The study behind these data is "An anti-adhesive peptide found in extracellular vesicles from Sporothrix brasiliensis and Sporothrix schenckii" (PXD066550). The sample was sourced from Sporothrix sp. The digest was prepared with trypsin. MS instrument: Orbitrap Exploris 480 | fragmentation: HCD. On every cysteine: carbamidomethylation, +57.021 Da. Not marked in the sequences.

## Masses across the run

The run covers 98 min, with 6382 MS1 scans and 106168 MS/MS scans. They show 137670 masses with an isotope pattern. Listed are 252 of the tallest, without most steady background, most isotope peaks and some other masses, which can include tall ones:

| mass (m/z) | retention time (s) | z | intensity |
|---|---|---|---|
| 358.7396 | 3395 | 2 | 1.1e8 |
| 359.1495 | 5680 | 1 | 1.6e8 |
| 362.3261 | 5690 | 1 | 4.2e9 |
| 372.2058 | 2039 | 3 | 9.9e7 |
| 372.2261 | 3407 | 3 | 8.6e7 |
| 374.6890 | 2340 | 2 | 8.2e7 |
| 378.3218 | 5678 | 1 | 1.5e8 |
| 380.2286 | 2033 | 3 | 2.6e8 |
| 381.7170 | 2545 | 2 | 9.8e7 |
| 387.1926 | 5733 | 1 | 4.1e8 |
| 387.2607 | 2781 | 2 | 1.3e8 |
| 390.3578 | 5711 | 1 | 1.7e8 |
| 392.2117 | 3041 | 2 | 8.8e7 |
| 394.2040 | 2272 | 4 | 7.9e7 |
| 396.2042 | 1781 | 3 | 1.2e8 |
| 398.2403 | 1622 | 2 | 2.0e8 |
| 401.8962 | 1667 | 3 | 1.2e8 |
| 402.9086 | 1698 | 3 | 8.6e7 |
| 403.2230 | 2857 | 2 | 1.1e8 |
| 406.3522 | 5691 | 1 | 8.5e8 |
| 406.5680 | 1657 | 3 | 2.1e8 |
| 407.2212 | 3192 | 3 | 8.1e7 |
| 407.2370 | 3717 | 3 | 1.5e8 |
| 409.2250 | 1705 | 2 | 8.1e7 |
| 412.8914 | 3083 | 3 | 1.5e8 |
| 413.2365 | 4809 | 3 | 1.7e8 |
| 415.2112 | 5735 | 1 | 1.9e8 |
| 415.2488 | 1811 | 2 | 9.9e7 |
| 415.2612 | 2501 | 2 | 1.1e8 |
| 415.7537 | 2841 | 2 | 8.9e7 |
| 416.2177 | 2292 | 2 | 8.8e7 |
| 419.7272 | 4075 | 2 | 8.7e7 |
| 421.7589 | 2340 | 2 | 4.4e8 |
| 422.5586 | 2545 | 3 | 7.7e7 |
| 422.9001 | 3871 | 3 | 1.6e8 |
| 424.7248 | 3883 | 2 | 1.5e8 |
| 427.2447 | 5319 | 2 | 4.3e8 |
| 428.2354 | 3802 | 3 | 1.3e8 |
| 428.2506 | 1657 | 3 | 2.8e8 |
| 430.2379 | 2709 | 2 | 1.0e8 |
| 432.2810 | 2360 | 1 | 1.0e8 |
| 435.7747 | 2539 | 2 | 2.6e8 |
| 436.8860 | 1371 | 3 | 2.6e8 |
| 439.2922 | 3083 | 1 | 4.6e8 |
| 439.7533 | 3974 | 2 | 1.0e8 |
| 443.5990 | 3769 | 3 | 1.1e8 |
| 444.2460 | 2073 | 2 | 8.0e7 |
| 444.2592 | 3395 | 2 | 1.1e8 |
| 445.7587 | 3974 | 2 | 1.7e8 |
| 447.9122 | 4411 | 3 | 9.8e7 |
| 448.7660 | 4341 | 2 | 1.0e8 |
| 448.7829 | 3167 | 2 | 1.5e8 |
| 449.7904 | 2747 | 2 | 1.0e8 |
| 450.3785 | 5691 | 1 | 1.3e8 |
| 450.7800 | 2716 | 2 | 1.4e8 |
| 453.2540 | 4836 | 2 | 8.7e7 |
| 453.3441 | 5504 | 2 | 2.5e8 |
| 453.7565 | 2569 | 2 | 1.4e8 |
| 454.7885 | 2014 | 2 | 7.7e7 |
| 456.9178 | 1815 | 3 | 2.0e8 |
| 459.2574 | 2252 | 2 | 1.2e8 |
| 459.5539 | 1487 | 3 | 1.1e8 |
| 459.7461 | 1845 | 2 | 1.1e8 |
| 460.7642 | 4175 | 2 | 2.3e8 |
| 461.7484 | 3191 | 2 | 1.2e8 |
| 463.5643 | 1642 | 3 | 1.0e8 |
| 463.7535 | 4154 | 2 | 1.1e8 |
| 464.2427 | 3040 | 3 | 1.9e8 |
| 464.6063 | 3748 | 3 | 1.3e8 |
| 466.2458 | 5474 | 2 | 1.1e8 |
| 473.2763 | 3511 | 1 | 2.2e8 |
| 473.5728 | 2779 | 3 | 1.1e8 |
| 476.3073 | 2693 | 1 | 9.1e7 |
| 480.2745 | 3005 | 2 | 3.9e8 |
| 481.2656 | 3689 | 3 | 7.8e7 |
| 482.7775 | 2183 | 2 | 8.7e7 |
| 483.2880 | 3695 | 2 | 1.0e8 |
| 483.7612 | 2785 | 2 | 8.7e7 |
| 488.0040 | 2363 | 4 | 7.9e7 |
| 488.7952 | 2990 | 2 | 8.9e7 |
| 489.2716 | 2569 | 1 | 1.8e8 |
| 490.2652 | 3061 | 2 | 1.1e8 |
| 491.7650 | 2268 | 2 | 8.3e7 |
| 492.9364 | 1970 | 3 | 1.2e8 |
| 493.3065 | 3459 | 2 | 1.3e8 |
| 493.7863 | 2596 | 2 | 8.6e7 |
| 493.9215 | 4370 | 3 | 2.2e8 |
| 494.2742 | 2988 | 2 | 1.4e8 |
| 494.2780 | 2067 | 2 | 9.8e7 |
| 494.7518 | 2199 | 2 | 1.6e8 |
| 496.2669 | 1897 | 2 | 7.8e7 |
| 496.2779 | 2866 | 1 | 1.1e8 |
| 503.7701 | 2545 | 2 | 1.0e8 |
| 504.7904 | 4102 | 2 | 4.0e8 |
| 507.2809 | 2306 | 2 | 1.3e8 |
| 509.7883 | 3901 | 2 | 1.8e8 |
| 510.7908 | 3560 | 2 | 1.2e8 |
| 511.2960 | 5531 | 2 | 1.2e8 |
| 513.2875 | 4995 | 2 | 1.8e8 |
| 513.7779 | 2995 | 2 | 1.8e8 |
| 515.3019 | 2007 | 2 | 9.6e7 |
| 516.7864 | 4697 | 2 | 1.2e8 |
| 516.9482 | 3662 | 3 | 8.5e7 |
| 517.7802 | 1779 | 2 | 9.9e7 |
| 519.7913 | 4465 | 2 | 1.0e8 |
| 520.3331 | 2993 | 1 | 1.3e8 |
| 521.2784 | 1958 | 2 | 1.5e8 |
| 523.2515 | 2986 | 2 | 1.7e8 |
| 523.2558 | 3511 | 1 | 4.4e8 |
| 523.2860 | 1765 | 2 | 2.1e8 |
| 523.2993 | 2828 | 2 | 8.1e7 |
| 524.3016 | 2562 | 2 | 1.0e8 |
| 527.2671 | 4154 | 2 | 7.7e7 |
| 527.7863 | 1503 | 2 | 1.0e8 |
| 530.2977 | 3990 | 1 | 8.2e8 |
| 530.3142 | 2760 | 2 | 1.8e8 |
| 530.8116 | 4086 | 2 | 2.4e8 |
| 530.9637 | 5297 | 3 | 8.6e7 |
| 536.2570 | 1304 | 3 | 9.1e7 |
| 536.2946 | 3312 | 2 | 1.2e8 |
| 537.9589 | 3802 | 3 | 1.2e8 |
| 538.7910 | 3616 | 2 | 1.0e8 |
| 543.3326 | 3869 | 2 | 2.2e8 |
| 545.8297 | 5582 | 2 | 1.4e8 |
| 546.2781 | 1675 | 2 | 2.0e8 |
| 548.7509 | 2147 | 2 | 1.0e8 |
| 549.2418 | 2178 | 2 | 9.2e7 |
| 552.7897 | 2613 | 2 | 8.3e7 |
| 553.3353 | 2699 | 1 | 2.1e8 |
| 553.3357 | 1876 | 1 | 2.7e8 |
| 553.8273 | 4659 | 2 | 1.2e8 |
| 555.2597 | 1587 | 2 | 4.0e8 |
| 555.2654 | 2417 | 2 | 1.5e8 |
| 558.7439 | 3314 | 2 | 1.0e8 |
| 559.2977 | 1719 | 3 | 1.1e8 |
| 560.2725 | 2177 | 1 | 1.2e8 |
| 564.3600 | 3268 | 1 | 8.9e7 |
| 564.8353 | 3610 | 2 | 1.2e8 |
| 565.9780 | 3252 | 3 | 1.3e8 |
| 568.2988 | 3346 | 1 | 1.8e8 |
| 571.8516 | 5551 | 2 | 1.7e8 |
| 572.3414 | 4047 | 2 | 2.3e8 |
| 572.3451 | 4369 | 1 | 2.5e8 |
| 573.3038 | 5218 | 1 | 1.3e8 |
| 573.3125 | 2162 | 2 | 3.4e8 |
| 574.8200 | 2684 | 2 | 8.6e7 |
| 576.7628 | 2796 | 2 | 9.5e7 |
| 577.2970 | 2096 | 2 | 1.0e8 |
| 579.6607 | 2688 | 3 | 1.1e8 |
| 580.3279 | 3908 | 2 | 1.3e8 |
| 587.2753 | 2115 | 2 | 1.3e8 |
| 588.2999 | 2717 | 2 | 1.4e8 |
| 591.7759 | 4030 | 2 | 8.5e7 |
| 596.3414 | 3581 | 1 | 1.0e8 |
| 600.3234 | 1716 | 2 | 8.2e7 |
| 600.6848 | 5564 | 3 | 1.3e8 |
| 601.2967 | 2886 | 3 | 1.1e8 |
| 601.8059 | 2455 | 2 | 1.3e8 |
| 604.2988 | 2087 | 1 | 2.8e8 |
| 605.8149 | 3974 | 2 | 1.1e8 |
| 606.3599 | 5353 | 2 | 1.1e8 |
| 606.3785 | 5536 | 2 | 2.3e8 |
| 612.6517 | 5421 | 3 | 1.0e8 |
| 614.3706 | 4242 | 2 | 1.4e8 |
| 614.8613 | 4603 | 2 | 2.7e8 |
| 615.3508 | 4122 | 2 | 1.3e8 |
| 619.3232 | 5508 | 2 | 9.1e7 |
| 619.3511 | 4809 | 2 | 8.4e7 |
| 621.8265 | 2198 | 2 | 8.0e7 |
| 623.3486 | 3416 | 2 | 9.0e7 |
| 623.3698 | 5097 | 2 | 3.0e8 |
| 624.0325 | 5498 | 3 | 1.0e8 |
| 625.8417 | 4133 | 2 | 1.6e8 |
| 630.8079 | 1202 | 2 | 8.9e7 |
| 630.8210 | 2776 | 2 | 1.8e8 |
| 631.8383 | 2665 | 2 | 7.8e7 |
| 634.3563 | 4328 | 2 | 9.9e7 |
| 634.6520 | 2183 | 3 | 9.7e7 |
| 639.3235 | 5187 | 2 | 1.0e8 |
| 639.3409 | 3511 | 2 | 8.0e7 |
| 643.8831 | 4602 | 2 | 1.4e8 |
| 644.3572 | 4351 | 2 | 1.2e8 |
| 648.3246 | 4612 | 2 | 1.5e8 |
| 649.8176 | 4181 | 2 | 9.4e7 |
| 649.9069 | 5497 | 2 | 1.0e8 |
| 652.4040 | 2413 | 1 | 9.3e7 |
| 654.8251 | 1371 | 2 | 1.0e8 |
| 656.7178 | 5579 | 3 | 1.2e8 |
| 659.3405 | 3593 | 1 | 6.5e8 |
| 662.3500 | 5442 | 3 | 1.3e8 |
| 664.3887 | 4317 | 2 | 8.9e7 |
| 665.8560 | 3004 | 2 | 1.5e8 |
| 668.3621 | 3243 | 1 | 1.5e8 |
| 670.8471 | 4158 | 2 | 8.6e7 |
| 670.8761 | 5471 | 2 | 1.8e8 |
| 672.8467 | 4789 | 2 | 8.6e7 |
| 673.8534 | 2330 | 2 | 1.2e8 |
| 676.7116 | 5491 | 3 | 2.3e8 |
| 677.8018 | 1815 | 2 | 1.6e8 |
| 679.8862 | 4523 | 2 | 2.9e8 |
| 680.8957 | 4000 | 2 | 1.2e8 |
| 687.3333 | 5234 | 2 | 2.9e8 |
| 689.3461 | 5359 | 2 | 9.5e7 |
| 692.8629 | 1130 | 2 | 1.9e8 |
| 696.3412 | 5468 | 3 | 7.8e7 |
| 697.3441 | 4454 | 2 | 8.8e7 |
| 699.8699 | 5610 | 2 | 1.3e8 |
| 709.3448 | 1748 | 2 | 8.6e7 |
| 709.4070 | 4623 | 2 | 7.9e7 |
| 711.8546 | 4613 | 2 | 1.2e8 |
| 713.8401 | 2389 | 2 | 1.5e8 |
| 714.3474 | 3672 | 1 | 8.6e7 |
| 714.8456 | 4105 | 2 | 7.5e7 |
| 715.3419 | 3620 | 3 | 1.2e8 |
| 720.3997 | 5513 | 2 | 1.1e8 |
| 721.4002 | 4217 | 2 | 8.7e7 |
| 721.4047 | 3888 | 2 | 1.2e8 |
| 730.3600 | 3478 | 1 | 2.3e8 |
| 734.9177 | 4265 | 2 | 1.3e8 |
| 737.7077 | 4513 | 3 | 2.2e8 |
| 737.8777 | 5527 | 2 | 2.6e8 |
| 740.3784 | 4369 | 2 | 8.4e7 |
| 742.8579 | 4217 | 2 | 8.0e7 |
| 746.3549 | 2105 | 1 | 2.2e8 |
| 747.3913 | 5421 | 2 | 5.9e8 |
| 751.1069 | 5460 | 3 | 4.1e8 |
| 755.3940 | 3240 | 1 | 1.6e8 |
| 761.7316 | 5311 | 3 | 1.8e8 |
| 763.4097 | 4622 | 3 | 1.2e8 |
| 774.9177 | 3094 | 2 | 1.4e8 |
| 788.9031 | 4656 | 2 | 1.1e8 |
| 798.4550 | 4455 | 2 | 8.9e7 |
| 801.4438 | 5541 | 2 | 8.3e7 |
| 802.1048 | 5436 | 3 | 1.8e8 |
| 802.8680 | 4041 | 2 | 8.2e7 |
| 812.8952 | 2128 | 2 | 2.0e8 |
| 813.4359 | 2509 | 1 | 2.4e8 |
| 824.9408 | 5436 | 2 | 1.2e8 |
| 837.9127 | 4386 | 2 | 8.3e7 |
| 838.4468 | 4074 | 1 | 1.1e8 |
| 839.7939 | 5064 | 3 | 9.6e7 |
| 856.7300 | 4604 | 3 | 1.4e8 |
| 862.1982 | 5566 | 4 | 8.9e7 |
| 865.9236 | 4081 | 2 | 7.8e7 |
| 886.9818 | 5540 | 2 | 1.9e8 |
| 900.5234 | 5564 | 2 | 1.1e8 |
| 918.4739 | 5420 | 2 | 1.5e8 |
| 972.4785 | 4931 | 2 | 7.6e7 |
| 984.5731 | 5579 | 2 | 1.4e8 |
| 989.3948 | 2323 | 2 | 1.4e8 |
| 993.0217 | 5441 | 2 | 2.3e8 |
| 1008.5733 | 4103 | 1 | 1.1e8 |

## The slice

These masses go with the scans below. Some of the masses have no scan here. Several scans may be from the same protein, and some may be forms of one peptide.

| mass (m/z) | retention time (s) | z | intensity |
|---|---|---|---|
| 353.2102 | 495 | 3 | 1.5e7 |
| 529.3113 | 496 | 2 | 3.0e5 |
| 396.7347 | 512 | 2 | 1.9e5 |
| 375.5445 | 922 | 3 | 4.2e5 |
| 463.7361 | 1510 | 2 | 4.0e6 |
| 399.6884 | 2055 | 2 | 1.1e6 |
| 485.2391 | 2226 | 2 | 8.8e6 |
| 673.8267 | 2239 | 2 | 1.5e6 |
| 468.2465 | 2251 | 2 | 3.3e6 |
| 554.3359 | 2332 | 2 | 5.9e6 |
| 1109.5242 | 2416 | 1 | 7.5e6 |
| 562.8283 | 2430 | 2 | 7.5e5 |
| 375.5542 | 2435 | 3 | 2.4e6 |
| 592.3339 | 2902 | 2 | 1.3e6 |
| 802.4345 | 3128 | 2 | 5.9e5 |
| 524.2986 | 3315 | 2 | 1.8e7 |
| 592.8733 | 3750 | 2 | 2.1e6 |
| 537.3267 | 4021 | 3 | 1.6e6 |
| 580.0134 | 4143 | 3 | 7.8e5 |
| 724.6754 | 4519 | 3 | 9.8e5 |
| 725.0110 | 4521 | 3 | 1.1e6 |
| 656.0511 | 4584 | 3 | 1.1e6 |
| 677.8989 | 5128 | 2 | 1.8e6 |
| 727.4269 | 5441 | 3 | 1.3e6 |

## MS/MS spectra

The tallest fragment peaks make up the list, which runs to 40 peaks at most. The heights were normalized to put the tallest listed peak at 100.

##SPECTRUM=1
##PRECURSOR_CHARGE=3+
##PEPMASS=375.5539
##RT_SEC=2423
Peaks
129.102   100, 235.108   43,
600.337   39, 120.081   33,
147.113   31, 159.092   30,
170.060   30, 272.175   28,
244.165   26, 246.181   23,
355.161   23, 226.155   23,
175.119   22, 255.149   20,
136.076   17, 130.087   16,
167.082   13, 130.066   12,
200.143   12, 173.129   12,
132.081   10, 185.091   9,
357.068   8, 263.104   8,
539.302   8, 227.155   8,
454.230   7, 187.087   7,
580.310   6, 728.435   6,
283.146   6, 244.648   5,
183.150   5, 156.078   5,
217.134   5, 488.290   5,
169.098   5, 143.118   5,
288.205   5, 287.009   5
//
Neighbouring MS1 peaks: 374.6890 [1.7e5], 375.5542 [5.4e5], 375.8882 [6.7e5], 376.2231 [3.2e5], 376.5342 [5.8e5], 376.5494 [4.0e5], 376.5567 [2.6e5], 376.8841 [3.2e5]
Assignments: {"147.113": "y1 +K", "246.181": "y2 +V", "600.337": "y6", "728.435": "y7 +K", "129.102": "y1-H2O", "130.087": "y1-NH3", "272.175": "a2", "355.161": "internal-PAAD", "454.230": "internal-PAADV", "580.310": "internal-PKPAAD", "159.092": "Imm-W"}
Suggested sequence: WLPKPAADVK - 0.90
From: NADH-cytochrome b5 reductase (CBR1, A0ABP0ARJ3, Sporothrix eucalyptigena)

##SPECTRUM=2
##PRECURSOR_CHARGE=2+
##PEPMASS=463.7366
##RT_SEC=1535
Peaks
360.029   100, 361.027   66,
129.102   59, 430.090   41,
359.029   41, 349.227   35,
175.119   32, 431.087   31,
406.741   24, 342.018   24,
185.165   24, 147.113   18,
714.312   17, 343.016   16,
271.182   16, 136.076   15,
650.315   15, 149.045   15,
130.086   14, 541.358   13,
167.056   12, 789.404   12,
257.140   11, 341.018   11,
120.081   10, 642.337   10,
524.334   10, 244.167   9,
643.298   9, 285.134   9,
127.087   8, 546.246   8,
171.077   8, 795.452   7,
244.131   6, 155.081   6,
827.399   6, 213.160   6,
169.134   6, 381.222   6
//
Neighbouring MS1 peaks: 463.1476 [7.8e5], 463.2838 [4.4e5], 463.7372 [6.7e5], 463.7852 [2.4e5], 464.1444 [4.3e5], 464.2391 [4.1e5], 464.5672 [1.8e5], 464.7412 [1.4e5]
Assignments: {"147.113": "y1 +K", "381.222": "y3 +PH", "642.337": "y6 +GFG", "789.404": "y7 +F", "285.134": "b2 +HF", "546.246": "b5 +GFG", "643.298": "b6 +P", "129.102": "y1-H2O", "130.086": "y1-NH3", "257.140": "a2", "120.081": "Imm-F"}
Suggested sequence: HFGFGPHK - 0.90
From: Large ribosomal subunit protein uL15/eL18 domain-containing protein (SEUCBS140593_000317, A0ABP0ANU4, Sporothrix eucalyptigena)

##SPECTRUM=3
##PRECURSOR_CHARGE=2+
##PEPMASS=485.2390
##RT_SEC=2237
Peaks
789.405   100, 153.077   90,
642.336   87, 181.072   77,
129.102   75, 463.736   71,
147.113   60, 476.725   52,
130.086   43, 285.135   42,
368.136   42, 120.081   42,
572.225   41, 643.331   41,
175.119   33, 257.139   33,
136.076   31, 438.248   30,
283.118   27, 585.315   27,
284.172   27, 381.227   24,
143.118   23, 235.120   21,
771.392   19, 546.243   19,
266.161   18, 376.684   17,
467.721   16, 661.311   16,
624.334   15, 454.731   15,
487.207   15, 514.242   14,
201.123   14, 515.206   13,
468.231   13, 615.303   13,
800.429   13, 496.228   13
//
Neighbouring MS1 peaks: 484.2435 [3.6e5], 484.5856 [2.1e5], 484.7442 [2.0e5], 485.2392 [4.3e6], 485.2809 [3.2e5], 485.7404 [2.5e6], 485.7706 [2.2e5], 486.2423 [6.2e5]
Compared with scan 2, this peptide measures about 43.00 Da heavier. The peaks in common include that scan's y1, y3, y6 and y7.
Assignments: {"147.113": "y1 +K", "284.172": "y2 +H", "381.227": "y3 +P", "438.248": "y4 +G", "585.315": "y5 +F", "642.336": "y6 +G", "789.405": "y7 +F", "181.072": "b1 +(carb)-H", "129.102": "y1-H2O", "130.086": "y1-NH3", "266.161": "y2-H2O", "153.077": "a1", "476.725": "prec-NH3 2+", "235.120": "internal-PH", "120.081": "Imm-F"}
Suggested sequence: (carb)-HFGFGPHK - 0.90
From: Large ribosomal subunit protein uL15/eL18 domain-containing protein (SEUCBS140593_000317, A0ABP0ANU4, Sporothrix eucalyptigena)

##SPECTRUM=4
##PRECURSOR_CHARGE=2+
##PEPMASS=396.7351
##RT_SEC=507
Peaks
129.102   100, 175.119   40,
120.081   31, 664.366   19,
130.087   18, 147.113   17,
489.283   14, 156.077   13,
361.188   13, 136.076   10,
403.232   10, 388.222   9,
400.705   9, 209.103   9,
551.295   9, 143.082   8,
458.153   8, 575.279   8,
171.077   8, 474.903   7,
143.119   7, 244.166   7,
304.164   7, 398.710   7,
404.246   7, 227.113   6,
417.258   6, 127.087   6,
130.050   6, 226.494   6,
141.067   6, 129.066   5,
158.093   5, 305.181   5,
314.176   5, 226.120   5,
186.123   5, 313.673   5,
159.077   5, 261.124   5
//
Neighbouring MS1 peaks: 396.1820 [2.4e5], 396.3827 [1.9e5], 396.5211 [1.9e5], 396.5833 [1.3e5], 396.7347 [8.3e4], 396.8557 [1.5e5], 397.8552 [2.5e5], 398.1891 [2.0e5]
Assignments: {"147.113": "y1 +K", "305.181": "y3 +AS", "404.246": "y4 +V", "664.366": "y6 +PY", "129.102": "y1-H2O", "130.087": "y1-NH3", "388.222": "prec-NH3 2+", "136.076": "Imm-Y"}
Suggested sequence: KPYVASK - 0.95
From: Large ribosomal subunit protein uL15/eL18 domain-containing protein (SEUCBS140593_000317, A0ABP0ANU4, Sporothrix eucalyptigena)

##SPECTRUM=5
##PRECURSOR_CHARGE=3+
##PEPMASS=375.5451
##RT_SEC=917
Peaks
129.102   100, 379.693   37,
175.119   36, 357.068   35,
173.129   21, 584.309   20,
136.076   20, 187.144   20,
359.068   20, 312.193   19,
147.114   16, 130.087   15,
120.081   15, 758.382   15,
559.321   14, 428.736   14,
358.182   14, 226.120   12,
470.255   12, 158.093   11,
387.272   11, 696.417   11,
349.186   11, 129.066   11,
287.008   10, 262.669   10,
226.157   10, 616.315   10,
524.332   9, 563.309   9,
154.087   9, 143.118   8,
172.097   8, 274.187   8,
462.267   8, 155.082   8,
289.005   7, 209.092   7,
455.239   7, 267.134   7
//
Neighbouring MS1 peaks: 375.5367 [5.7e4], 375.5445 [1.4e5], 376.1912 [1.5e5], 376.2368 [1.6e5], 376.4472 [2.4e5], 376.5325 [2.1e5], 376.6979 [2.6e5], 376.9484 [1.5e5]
Assignments: {"175.119": "y1 +R", "274.187": "y2 +V", "387.272": "y3 +L", "524.332": "y4 +H", "262.669": "y4 2+", "696.417": "y6 +AT", "158.093": "y1-NH3", "226.120": "b2-H2O"}
Suggested sequence: DKNAATHLVR - 0.98
From: [Pyruvate dehydrogenase [acetyl-transferring]]-phosphatase 1, mitochondrial (PTC5, A0ABP0BDD6, Sporothrix eucalyptigena)

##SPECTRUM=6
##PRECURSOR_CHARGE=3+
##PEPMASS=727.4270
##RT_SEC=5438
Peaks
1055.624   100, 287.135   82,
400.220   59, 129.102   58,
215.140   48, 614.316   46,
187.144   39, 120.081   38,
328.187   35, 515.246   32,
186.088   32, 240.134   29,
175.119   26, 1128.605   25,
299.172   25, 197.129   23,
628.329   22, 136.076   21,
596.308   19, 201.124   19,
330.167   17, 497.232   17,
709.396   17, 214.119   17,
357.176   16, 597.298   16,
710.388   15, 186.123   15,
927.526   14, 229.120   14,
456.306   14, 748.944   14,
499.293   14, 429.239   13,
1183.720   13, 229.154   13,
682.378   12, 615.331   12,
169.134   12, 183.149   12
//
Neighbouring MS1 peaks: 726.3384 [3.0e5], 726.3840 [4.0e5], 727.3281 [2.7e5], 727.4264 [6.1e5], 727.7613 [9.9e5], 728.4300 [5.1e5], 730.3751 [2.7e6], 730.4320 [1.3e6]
Assignments: {"175.119": "y1 +R", "1055.624": "y10", "1183.720": "y11 +K", "748.944": "y14 2+ +ALE", "215.140": "b2 +LT", "197.129": "b2-H2O", "682.378": "b13-NH3 2+", "187.144": "a2", "287.135": "internal-ANT", "330.167": "internal-TLD", "357.176": "internal-LDQ", "400.220": "internal-ANTL"}
Suggested sequence: LTLDQLALEKPTGANTLLLR - 0.90
From: Large ribosomal subunit protein uL15/eL18 domain-containing protein (SEUCBS140593_000317, A0ABP0ANU4, Sporothrix eucalyptigena)

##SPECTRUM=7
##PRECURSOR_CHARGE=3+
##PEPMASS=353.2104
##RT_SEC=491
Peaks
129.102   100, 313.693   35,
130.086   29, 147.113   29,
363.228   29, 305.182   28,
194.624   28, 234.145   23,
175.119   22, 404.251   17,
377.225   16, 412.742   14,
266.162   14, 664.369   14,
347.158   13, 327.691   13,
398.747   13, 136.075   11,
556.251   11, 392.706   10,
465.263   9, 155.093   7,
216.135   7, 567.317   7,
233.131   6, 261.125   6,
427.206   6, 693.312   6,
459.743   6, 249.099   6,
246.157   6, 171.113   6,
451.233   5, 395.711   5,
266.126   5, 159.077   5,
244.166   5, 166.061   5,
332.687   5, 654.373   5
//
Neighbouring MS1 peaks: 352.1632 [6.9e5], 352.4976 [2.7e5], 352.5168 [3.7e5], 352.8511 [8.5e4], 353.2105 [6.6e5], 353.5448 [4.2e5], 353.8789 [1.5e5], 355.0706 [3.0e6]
Relative to scan 4, the neutral mass is about 265.15 Da heavier. Recurring here: that scan's y1, y3, y4 and y6.
Assignments: {"147.113": "y1 +K", "234.145": "y2 +S", "305.182": "y3 +A", "404.251": "y4 +V", "567.317": "y5 +Y", "664.369": "y6 +P", "332.687": "y6 2+", "266.162": "b2 +HK", "246.157": "b4 2+ +KP", "654.373": "b5 +Y", "327.691": "b5 2+", "377.225": "b6 2+ +V", "412.742": "b7 2+ +A", "129.102": "y1-H2O", "130.086": "y1-NH3", "216.135": "y2-H2O", "159.077": "internal-AS", "171.113": "internal-VA", "233.131": "internal-PY-CO", "261.125": "internal-PY", "136.075": "Imm-Y"}
Suggested sequence: HKKPYVASK - 0.99
From: Large ribosomal subunit protein uL15/eL18 domain-containing protein (SEUCBS140593_000317, A0ABP0ANU4, Sporothrix eucalyptigena)

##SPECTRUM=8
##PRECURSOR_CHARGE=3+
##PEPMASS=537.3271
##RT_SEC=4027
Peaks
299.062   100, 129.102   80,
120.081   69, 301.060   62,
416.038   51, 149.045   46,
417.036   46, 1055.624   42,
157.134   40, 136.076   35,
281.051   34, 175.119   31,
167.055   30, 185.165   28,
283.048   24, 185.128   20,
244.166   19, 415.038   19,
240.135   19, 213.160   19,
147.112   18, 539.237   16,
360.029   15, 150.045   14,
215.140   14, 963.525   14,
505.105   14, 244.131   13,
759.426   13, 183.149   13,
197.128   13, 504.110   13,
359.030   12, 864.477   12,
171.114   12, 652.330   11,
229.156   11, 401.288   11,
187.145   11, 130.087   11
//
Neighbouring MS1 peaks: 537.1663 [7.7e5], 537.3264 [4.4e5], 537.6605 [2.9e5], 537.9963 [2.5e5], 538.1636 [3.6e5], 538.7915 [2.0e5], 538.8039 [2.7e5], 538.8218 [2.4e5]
Assignments: {"175.119": "y1 +R", "401.288": "y3 +LL", "1055.624": "y10", "185.128": "b2 +LA", "864.477": "b9-NH3", "157.134": "a2"}
Suggested sequence: LALEKPTGANTLLLR - 0.55; or none of these - 0.45
From: Large ribosomal subunit protein uL15/eL18 domain-containing protein (SEUCBS140593_000317, A0ABP0ANU4, Sporothrix eucalyptigena), if the peptide is right

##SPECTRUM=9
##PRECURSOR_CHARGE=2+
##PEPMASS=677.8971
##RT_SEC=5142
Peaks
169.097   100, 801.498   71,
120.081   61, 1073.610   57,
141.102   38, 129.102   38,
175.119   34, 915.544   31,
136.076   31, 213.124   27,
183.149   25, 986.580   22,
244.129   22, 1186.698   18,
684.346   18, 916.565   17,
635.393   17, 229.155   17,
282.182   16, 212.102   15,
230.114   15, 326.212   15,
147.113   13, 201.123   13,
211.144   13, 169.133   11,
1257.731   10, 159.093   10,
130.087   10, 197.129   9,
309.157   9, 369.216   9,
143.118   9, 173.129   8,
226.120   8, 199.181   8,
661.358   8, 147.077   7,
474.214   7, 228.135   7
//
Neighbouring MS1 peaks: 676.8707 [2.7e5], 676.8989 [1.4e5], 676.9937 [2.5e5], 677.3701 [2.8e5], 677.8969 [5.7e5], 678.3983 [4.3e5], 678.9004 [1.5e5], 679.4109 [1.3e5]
Assignments: none
Suggested sequence: not identified

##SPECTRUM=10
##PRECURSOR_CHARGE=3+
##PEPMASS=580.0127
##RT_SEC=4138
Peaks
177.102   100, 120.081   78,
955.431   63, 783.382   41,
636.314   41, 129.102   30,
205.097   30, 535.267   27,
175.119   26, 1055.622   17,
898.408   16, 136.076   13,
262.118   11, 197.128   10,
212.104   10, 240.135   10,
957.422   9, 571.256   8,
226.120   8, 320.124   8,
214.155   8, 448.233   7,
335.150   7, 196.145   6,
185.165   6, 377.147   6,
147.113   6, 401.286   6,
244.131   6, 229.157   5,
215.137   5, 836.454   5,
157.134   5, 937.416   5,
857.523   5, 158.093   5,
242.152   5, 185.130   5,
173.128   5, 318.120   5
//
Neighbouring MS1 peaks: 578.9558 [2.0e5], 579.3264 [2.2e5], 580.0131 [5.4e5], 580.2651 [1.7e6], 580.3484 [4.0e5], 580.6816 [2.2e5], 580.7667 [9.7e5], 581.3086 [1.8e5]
Assignments: {"175.119": "y1 +R", "401.286": "y3 +LL", "857.523": "y8", "1055.622": "y10 +PT", "242.152": "b2 +QL", "158.093": "y1-NH3", "214.155": "a2"}
Suggested sequence: QLALEKPTGANTLLLR - 0.70; or none of these - 0.30
From: Large ribosomal subunit protein uL15/eL18 domain-containing protein (SEUCBS140593_000317, A0ABP0ANU4, Sporothrix eucalyptigena), if the peptide is right

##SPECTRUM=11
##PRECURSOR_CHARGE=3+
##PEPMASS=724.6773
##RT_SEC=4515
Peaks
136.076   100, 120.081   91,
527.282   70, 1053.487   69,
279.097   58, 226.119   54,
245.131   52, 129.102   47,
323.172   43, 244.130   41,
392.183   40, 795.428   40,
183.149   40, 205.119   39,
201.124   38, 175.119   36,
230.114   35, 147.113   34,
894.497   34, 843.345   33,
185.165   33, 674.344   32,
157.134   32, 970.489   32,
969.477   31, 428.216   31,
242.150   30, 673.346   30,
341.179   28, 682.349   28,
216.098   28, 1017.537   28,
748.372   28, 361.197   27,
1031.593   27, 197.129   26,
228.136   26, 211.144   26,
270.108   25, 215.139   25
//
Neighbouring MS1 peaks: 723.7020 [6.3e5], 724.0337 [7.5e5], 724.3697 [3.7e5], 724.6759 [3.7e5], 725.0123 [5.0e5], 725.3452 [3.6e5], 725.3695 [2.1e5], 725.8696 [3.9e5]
Assignments: {"147.113": "y1 +K", "843.345": "y7", "1053.487": "y9 +PI", "279.097": "b2 +YD", "392.183": "b3 +L", "129.102": "y1-H2O", "136.076": "Imm-Y"}
Suggested sequence: YDLVQLASNDPIEDDHAEK - 0.90
From: [Pyruvate dehydrogenase [acetyl-transferring]]-phosphatase 1, mitochondrial (PTC5, A0ABP0BDD6, Sporothrix eucalyptigena)

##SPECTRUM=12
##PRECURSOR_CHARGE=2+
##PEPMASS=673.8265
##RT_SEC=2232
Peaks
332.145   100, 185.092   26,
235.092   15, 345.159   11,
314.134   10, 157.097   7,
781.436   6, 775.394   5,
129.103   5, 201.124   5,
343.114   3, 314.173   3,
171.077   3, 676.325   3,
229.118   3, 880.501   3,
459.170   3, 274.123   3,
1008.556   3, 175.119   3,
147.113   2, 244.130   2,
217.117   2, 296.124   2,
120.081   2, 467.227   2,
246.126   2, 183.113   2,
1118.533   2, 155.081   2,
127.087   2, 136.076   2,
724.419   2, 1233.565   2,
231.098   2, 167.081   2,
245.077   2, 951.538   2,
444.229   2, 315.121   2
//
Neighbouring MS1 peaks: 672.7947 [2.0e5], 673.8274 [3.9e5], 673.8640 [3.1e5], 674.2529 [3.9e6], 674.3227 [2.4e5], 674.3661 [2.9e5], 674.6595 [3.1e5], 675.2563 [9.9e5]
Assignments: {"147.113": "y1 +K", "676.325": "y6", "775.394": "y7 +V", "1118.533": "y10 +DDI", "1233.565": "y11 +D", "229.118": "b2 +LD", "459.170": "b4 +DD", "129.103": "y1-H2O", "201.124": "a2"}
Suggested sequence: LDDDIVN(deam)QSAQK - 0.55; or LDDDIVNQ(deam)SAQK - 0.20; or LDDDIVNQSAQ(deam)K - 0.15
The fragments leave the site open.
From: [Pyruvate dehydrogenase [acetyl-transferring]]-phosphatase 1, mitochondrial (PTC5, A0ABP0BDD6, Sporothrix eucalyptigena)

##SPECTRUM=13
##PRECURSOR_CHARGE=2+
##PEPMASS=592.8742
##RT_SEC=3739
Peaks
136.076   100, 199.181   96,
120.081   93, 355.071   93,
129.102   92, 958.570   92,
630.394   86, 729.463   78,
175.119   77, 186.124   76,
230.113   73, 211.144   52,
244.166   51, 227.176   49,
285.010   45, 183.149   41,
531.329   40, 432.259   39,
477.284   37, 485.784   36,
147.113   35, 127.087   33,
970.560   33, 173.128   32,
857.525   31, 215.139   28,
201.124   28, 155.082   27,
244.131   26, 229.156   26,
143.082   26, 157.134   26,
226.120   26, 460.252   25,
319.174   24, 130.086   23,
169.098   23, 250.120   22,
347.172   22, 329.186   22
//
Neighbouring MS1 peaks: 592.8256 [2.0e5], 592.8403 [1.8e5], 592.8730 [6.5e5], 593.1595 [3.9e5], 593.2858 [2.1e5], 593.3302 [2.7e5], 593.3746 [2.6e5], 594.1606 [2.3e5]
Assignments: {"175.119": "y1 +R", "319.174": "y3 +GS", "432.259": "y4 +I", "531.329": "y5 +V", "630.394": "y6 +V", "729.463": "y7 +V", "857.525": "y8 +Q", "958.570": "y9 +T", "227.176": "b2 +LI", "199.181": "a2"}
Suggested sequence: LITQVVVIGSR - 0.99
From: Mitochondrial import inner membrane translocase subunit TIM16 (PAM16, A0ABP0D1R9, Sporothrix eucalyptigena)

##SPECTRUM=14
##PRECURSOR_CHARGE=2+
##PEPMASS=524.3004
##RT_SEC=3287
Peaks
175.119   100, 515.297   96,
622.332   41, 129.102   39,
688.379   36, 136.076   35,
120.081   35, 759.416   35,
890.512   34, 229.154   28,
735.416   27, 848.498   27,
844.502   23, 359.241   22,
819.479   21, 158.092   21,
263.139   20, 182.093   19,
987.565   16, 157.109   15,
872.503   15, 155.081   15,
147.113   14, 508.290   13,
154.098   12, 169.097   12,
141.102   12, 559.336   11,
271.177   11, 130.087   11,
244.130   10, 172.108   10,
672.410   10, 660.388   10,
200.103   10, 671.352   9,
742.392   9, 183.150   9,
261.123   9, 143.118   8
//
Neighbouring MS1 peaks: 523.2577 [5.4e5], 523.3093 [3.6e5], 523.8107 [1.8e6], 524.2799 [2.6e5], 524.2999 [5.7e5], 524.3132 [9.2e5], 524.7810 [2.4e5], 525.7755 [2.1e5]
Assignments: {"175.119": "y1 +R", "508.290": "y4 +YVA", "622.332": "y5 +N", "735.416": "y6 +I", "848.498": "y7 +L", "200.103": "b2 +QA", "157.109": "y1-H2O", "158.092": "y1-NH3", "182.093": "b2-H2O", "172.108": "a2", "515.297": "prec-H2O 2+", "263.139": "internal-YV", "136.076": "Imm-Y"}
Suggested sequence: QALINYVAR - 0.99
From: [Pyruvate dehydrogenase [acetyl-transferring]]-phosphatase 1, mitochondrial (PTC5, A0ABP0BDD6, Sporothrix eucalyptigena)

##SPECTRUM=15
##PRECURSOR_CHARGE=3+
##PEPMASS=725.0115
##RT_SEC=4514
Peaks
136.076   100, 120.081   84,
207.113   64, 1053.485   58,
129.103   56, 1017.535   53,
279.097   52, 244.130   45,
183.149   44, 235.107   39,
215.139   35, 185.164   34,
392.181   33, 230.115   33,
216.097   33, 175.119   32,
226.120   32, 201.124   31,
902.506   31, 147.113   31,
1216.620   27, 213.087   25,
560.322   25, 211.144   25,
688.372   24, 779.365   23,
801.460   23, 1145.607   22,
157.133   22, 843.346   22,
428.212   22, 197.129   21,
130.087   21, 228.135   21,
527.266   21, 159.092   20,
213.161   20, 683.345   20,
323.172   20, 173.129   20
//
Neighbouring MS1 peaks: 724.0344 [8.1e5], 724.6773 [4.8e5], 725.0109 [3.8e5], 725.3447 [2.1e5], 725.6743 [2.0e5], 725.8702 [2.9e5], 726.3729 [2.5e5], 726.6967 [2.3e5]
Assignments: {"147.113": "y1 +K", "843.346": "y7", "1053.485": "y9 +PI", "279.097": "b2 +YD", "392.181": "b3 +L", "129.103": "y1-H2O", "130.087": "y1-NH3", "136.076": "Imm-Y"}
Suggested sequence: YDLVQLASNDPIEDDHAEK at M+1 - 0.90
From: [Pyruvate dehydrogenase [acetyl-transferring]]-phosphatase 1, mitochondrial (PTC5, A0ABP0BDD6, Sporothrix eucalyptigena)

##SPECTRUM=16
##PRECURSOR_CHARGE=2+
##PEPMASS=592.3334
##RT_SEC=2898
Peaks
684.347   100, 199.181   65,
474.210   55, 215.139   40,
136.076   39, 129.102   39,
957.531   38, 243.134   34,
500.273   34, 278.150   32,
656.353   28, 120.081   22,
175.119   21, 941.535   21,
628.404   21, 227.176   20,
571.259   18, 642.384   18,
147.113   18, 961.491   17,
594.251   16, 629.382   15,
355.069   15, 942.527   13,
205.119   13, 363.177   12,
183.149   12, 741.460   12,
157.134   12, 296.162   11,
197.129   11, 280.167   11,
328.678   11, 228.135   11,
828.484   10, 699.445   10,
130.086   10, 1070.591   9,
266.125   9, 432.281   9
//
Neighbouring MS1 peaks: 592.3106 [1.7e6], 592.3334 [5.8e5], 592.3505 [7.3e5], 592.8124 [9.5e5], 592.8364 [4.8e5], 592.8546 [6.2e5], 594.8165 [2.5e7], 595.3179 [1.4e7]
Assignments: {"147.113": "y1 +K", "642.384": "y6", "741.460": "y7 +V", "941.535": "y9 +AE", "1070.591": "y10 +E", "243.134": "b2 +IE", "129.102": "y1-H2O", "130.086": "y1-NH3", "296.162": "b3-H2O", "215.139": "a2"}
Suggested sequence: IEAEVGPVLEK - 0.99
From: Mitochondrial import inner membrane translocase subunit TIM16 (PAM16, A0ABP0D1R9, Sporothrix eucalyptigena)

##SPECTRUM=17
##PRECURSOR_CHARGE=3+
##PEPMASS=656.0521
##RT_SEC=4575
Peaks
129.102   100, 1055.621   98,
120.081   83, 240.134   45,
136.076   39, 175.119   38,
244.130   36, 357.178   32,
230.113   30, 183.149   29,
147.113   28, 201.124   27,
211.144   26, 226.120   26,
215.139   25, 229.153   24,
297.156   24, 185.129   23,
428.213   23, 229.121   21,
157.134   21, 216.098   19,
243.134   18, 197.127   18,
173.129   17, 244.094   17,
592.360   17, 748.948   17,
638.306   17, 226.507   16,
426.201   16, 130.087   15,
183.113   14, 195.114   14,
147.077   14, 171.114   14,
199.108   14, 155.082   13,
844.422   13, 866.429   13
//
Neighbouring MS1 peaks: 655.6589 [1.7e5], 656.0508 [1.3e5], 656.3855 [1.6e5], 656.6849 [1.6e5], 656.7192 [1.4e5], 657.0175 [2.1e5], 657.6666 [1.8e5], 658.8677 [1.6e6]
Against scan 6, this peptide measures about 214.12 Da lighter. Recurring here: scan 6's y1, y10 and y14 2+.
Assignments: {"175.119": "y1 +R", "1055.621": "y10", "592.360": "y11 2+ +K", "748.948": "y14 2+ +ALE", "229.121": "b2 +LD", "357.178": "b3 +Q", "201.124": "a2", "230.113": "internal-TGA", "428.213": "internal-DQLA"}
Suggested sequence: LDQLALEKPTGANTLLLR - 0.80; or none of these - 0.20
From: Large ribosomal subunit protein uL15/eL18 domain-containing protein (SEUCBS140593_000317, A0ABP0ANU4, Sporothrix eucalyptigena), if the peptide is right

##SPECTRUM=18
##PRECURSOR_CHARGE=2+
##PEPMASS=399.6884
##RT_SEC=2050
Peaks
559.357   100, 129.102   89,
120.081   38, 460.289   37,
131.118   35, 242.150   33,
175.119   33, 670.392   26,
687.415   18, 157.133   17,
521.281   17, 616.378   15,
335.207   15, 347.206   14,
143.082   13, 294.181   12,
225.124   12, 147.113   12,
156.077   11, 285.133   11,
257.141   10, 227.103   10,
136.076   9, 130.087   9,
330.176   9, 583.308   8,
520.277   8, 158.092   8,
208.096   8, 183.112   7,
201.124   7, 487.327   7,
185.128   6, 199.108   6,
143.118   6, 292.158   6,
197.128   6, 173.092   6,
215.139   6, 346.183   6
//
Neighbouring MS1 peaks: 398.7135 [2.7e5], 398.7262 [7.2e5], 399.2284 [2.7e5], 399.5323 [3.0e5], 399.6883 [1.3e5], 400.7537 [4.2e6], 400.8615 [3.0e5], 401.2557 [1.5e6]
Assignments: none
Suggested sequence: no confident match

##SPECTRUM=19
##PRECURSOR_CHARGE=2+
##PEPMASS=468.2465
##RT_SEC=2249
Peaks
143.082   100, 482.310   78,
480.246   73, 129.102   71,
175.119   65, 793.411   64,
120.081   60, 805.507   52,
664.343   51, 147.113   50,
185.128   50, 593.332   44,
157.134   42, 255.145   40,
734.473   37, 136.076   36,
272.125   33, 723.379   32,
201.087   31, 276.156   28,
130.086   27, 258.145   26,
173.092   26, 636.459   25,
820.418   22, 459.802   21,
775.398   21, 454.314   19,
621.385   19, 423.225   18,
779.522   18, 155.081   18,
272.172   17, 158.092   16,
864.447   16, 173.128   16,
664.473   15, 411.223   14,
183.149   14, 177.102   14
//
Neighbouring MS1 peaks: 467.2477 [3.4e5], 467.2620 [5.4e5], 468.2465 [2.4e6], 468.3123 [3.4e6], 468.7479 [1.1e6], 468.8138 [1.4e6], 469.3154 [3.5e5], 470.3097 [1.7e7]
Assignments: {"147.113": "y1 +K", "276.156": "y2 +E", "423.225": "y3 +F", "480.246": "y4 +G", "593.332": "y5 +L", "793.411": "y7 +EA", "864.447": "y8 +A", "143.082": "b2 +AA", "272.125": "b3 +E", "129.102": "y1-H2O", "130.086": "y1-NH3", "258.145": "y2-H2O", "775.398": "y7-H2O", "120.081": "Imm-F"}
Suggested sequence: AAEALGFEK - 0.99
From: NADH-cytochrome b5 reductase (CBR1, A0ABP0ARJ3, Sporothrix eucalyptigena)

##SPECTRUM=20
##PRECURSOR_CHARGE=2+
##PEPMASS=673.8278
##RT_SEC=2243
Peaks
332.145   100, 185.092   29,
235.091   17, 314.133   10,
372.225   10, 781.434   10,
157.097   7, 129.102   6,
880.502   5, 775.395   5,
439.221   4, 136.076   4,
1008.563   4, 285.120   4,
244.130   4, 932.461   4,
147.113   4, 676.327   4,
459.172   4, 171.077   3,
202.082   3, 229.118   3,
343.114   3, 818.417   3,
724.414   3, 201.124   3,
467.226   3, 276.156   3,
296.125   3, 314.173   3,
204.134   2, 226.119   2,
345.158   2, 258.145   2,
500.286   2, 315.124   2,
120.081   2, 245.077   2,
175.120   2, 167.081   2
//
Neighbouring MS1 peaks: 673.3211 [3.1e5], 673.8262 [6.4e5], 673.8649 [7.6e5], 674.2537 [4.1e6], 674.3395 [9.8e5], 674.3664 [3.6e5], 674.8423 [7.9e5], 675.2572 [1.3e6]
Assignments: {"147.113": "y1 +K", "276.156": "y2 +Q(deam)", "676.327": "y6", "775.395": "y7 +V", "229.118": "b2 +LD", "459.172": "b4 +DD", "129.102": "y1-H2O", "258.145": "y2-H2O", "201.124": "a2"}
Suggested sequence: LDDDIVNQSAQ(deam)K - 0.75; or LDDDIVN(deam)QSAQK - 0.10; or none of these - 0.15
The fragments leave the site open.
From: [Pyruvate dehydrogenase [acetyl-transferring]]-phosphatase 1, mitochondrial (PTC5, A0ABP0BDD6, Sporothrix eucalyptigena)

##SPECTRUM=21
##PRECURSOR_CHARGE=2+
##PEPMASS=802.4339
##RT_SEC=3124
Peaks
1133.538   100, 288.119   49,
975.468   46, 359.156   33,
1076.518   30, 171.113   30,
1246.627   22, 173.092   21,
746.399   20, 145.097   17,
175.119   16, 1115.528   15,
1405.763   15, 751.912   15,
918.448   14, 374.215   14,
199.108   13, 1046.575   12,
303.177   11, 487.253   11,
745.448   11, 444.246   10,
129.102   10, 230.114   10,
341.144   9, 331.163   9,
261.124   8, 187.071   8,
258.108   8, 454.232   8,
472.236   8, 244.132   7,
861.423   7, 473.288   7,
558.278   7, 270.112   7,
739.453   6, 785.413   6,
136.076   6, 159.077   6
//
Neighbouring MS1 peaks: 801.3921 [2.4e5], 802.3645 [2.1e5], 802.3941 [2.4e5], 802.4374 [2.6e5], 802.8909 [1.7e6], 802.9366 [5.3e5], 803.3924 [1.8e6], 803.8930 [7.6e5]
Assignments: {"745.448": "y7", "1046.575": "y10 +TAE", "1405.763": "y13 +PYV", "751.912": "y14 2+ +P", "199.108": "b2 +TP", "129.102": "y1-H2O", "171.113": "a2", "136.076": "Imm-Y"}
Suggested sequence: TPPYVTAEPVVTTTK - 0.90
From: [Pyruvate dehydrogenase [acetyl-transferring]]-phosphatase 1, mitochondrial (PTC5, A0ABP0BDD6, Sporothrix eucalyptigena)

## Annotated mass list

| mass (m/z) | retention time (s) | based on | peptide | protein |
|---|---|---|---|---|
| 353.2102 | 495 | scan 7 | HKKPYVASK | Large ribosomal subunit protein uL15/eL18 domain-containing protein (A0ABP0ANU4) |
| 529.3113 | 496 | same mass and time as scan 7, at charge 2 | HKKPYVASK | Large ribosomal subunit protein uL15/eL18 domain-containing protein (A0ABP0ANU4) |
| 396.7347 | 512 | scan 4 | KPYVASK | Large ribosomal subunit protein uL15/eL18 domain-containing protein (A0ABP0ANU4) |
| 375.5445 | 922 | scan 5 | DKNAATHLVR | PTC5 |
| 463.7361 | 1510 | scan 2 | HFGFGPHK | Large ribosomal subunit protein uL15/eL18 domain-containing protein (A0ABP0ANU4) |
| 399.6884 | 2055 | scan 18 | no label | - |
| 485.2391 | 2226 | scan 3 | (carb)-HFGFGPHK | Large ribosomal subunit protein uL15/eL18 domain-containing protein (A0ABP0ANU4) |
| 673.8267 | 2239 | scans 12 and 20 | LDDDIVNQSAQ(deam)K (site uncertain) | PTC5 |
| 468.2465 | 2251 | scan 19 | AAEALGFEK | CBR1 |
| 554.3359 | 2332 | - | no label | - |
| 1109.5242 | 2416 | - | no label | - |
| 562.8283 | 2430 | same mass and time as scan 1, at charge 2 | WLPKPAADVK | CBR1 |
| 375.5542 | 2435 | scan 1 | WLPKPAADVK | CBR1 |
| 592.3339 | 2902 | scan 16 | IEAEVGPVLEK | PAM16 |
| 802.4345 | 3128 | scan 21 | TPPYVTAEPVVTTTK | PTC5 |
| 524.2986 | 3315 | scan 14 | QALINYVAR | PTC5 |
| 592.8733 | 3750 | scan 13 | LITQVVVIGSR | PAM16 |
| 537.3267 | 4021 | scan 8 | LALEKPTGANTLLLR (uncertain) | Large ribosomal subunit protein uL15/eL18 domain-containing protein (A0ABP0ANU4), if the peptide is right |
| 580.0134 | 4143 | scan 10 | QLALEKPTGANTLLLR (uncertain) | Large ribosomal subunit protein uL15/eL18 domain-containing protein (A0ABP0ANU4), if the peptide is right |
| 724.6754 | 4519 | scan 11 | YDLVQLASNDPIEDDHAEK | PTC5 |
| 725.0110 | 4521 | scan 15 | YDLVQLASNDPIEDDHAEK at M+1 | PTC5 |
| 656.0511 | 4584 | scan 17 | LDQLALEKPTGANTLLLR (uncertain) | Large ribosomal subunit protein uL15/eL18 domain-containing protein (A0ABP0ANU4), if the peptide is right |
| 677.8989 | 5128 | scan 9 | no label | - |
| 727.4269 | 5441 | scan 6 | LTLDQLALEKPTGANTLLLR | Large ribosomal subunit protein uL15/eL18 domain-containing protein (A0ABP0ANU4) |

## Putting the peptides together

- Scans 1 and 19: 2 peptides of NADH-cytochrome b5 reductase (CBR1, A0ABP0ARJ3, Sporothrix eucalyptigena). These scans cover residues 263-272 and 288-296 of its 310 residues.
- Scans 2, 3, 4, 6 and 7: 4 peptides of Large ribosomal subunit protein uL15/eL18 domain-containing protein (SEUCBS140593_000317, A0ABP0ANU4, Sporothrix eucalyptigena). These scans cover residues 121-140 and 151-167 of its 185 residues. Scans 8, 10 and 17 may belong here too.
- Scans 5, 11, 12, 14, 15, 20 and 21: 5 peptides of [Pyruvate dehydrogenase [acetyl-transferring]]-phosphatase 1, mitochondrial (PTC5, A0ABP0BDD6, Sporothrix eucalyptigena). These scans cover residues 226-244, 285-293, 324-335, 467-481 and 585-594 of its 659 residues.
- Scans 13 and 16: 2 peptides of Mitochondrial import inner membrane translocase subunit TIM16 (PAM16, A0ABP0D1R9, Sporothrix eucalyptigena). These scans cover residues 5-15 and 117-127 of its 146 residues.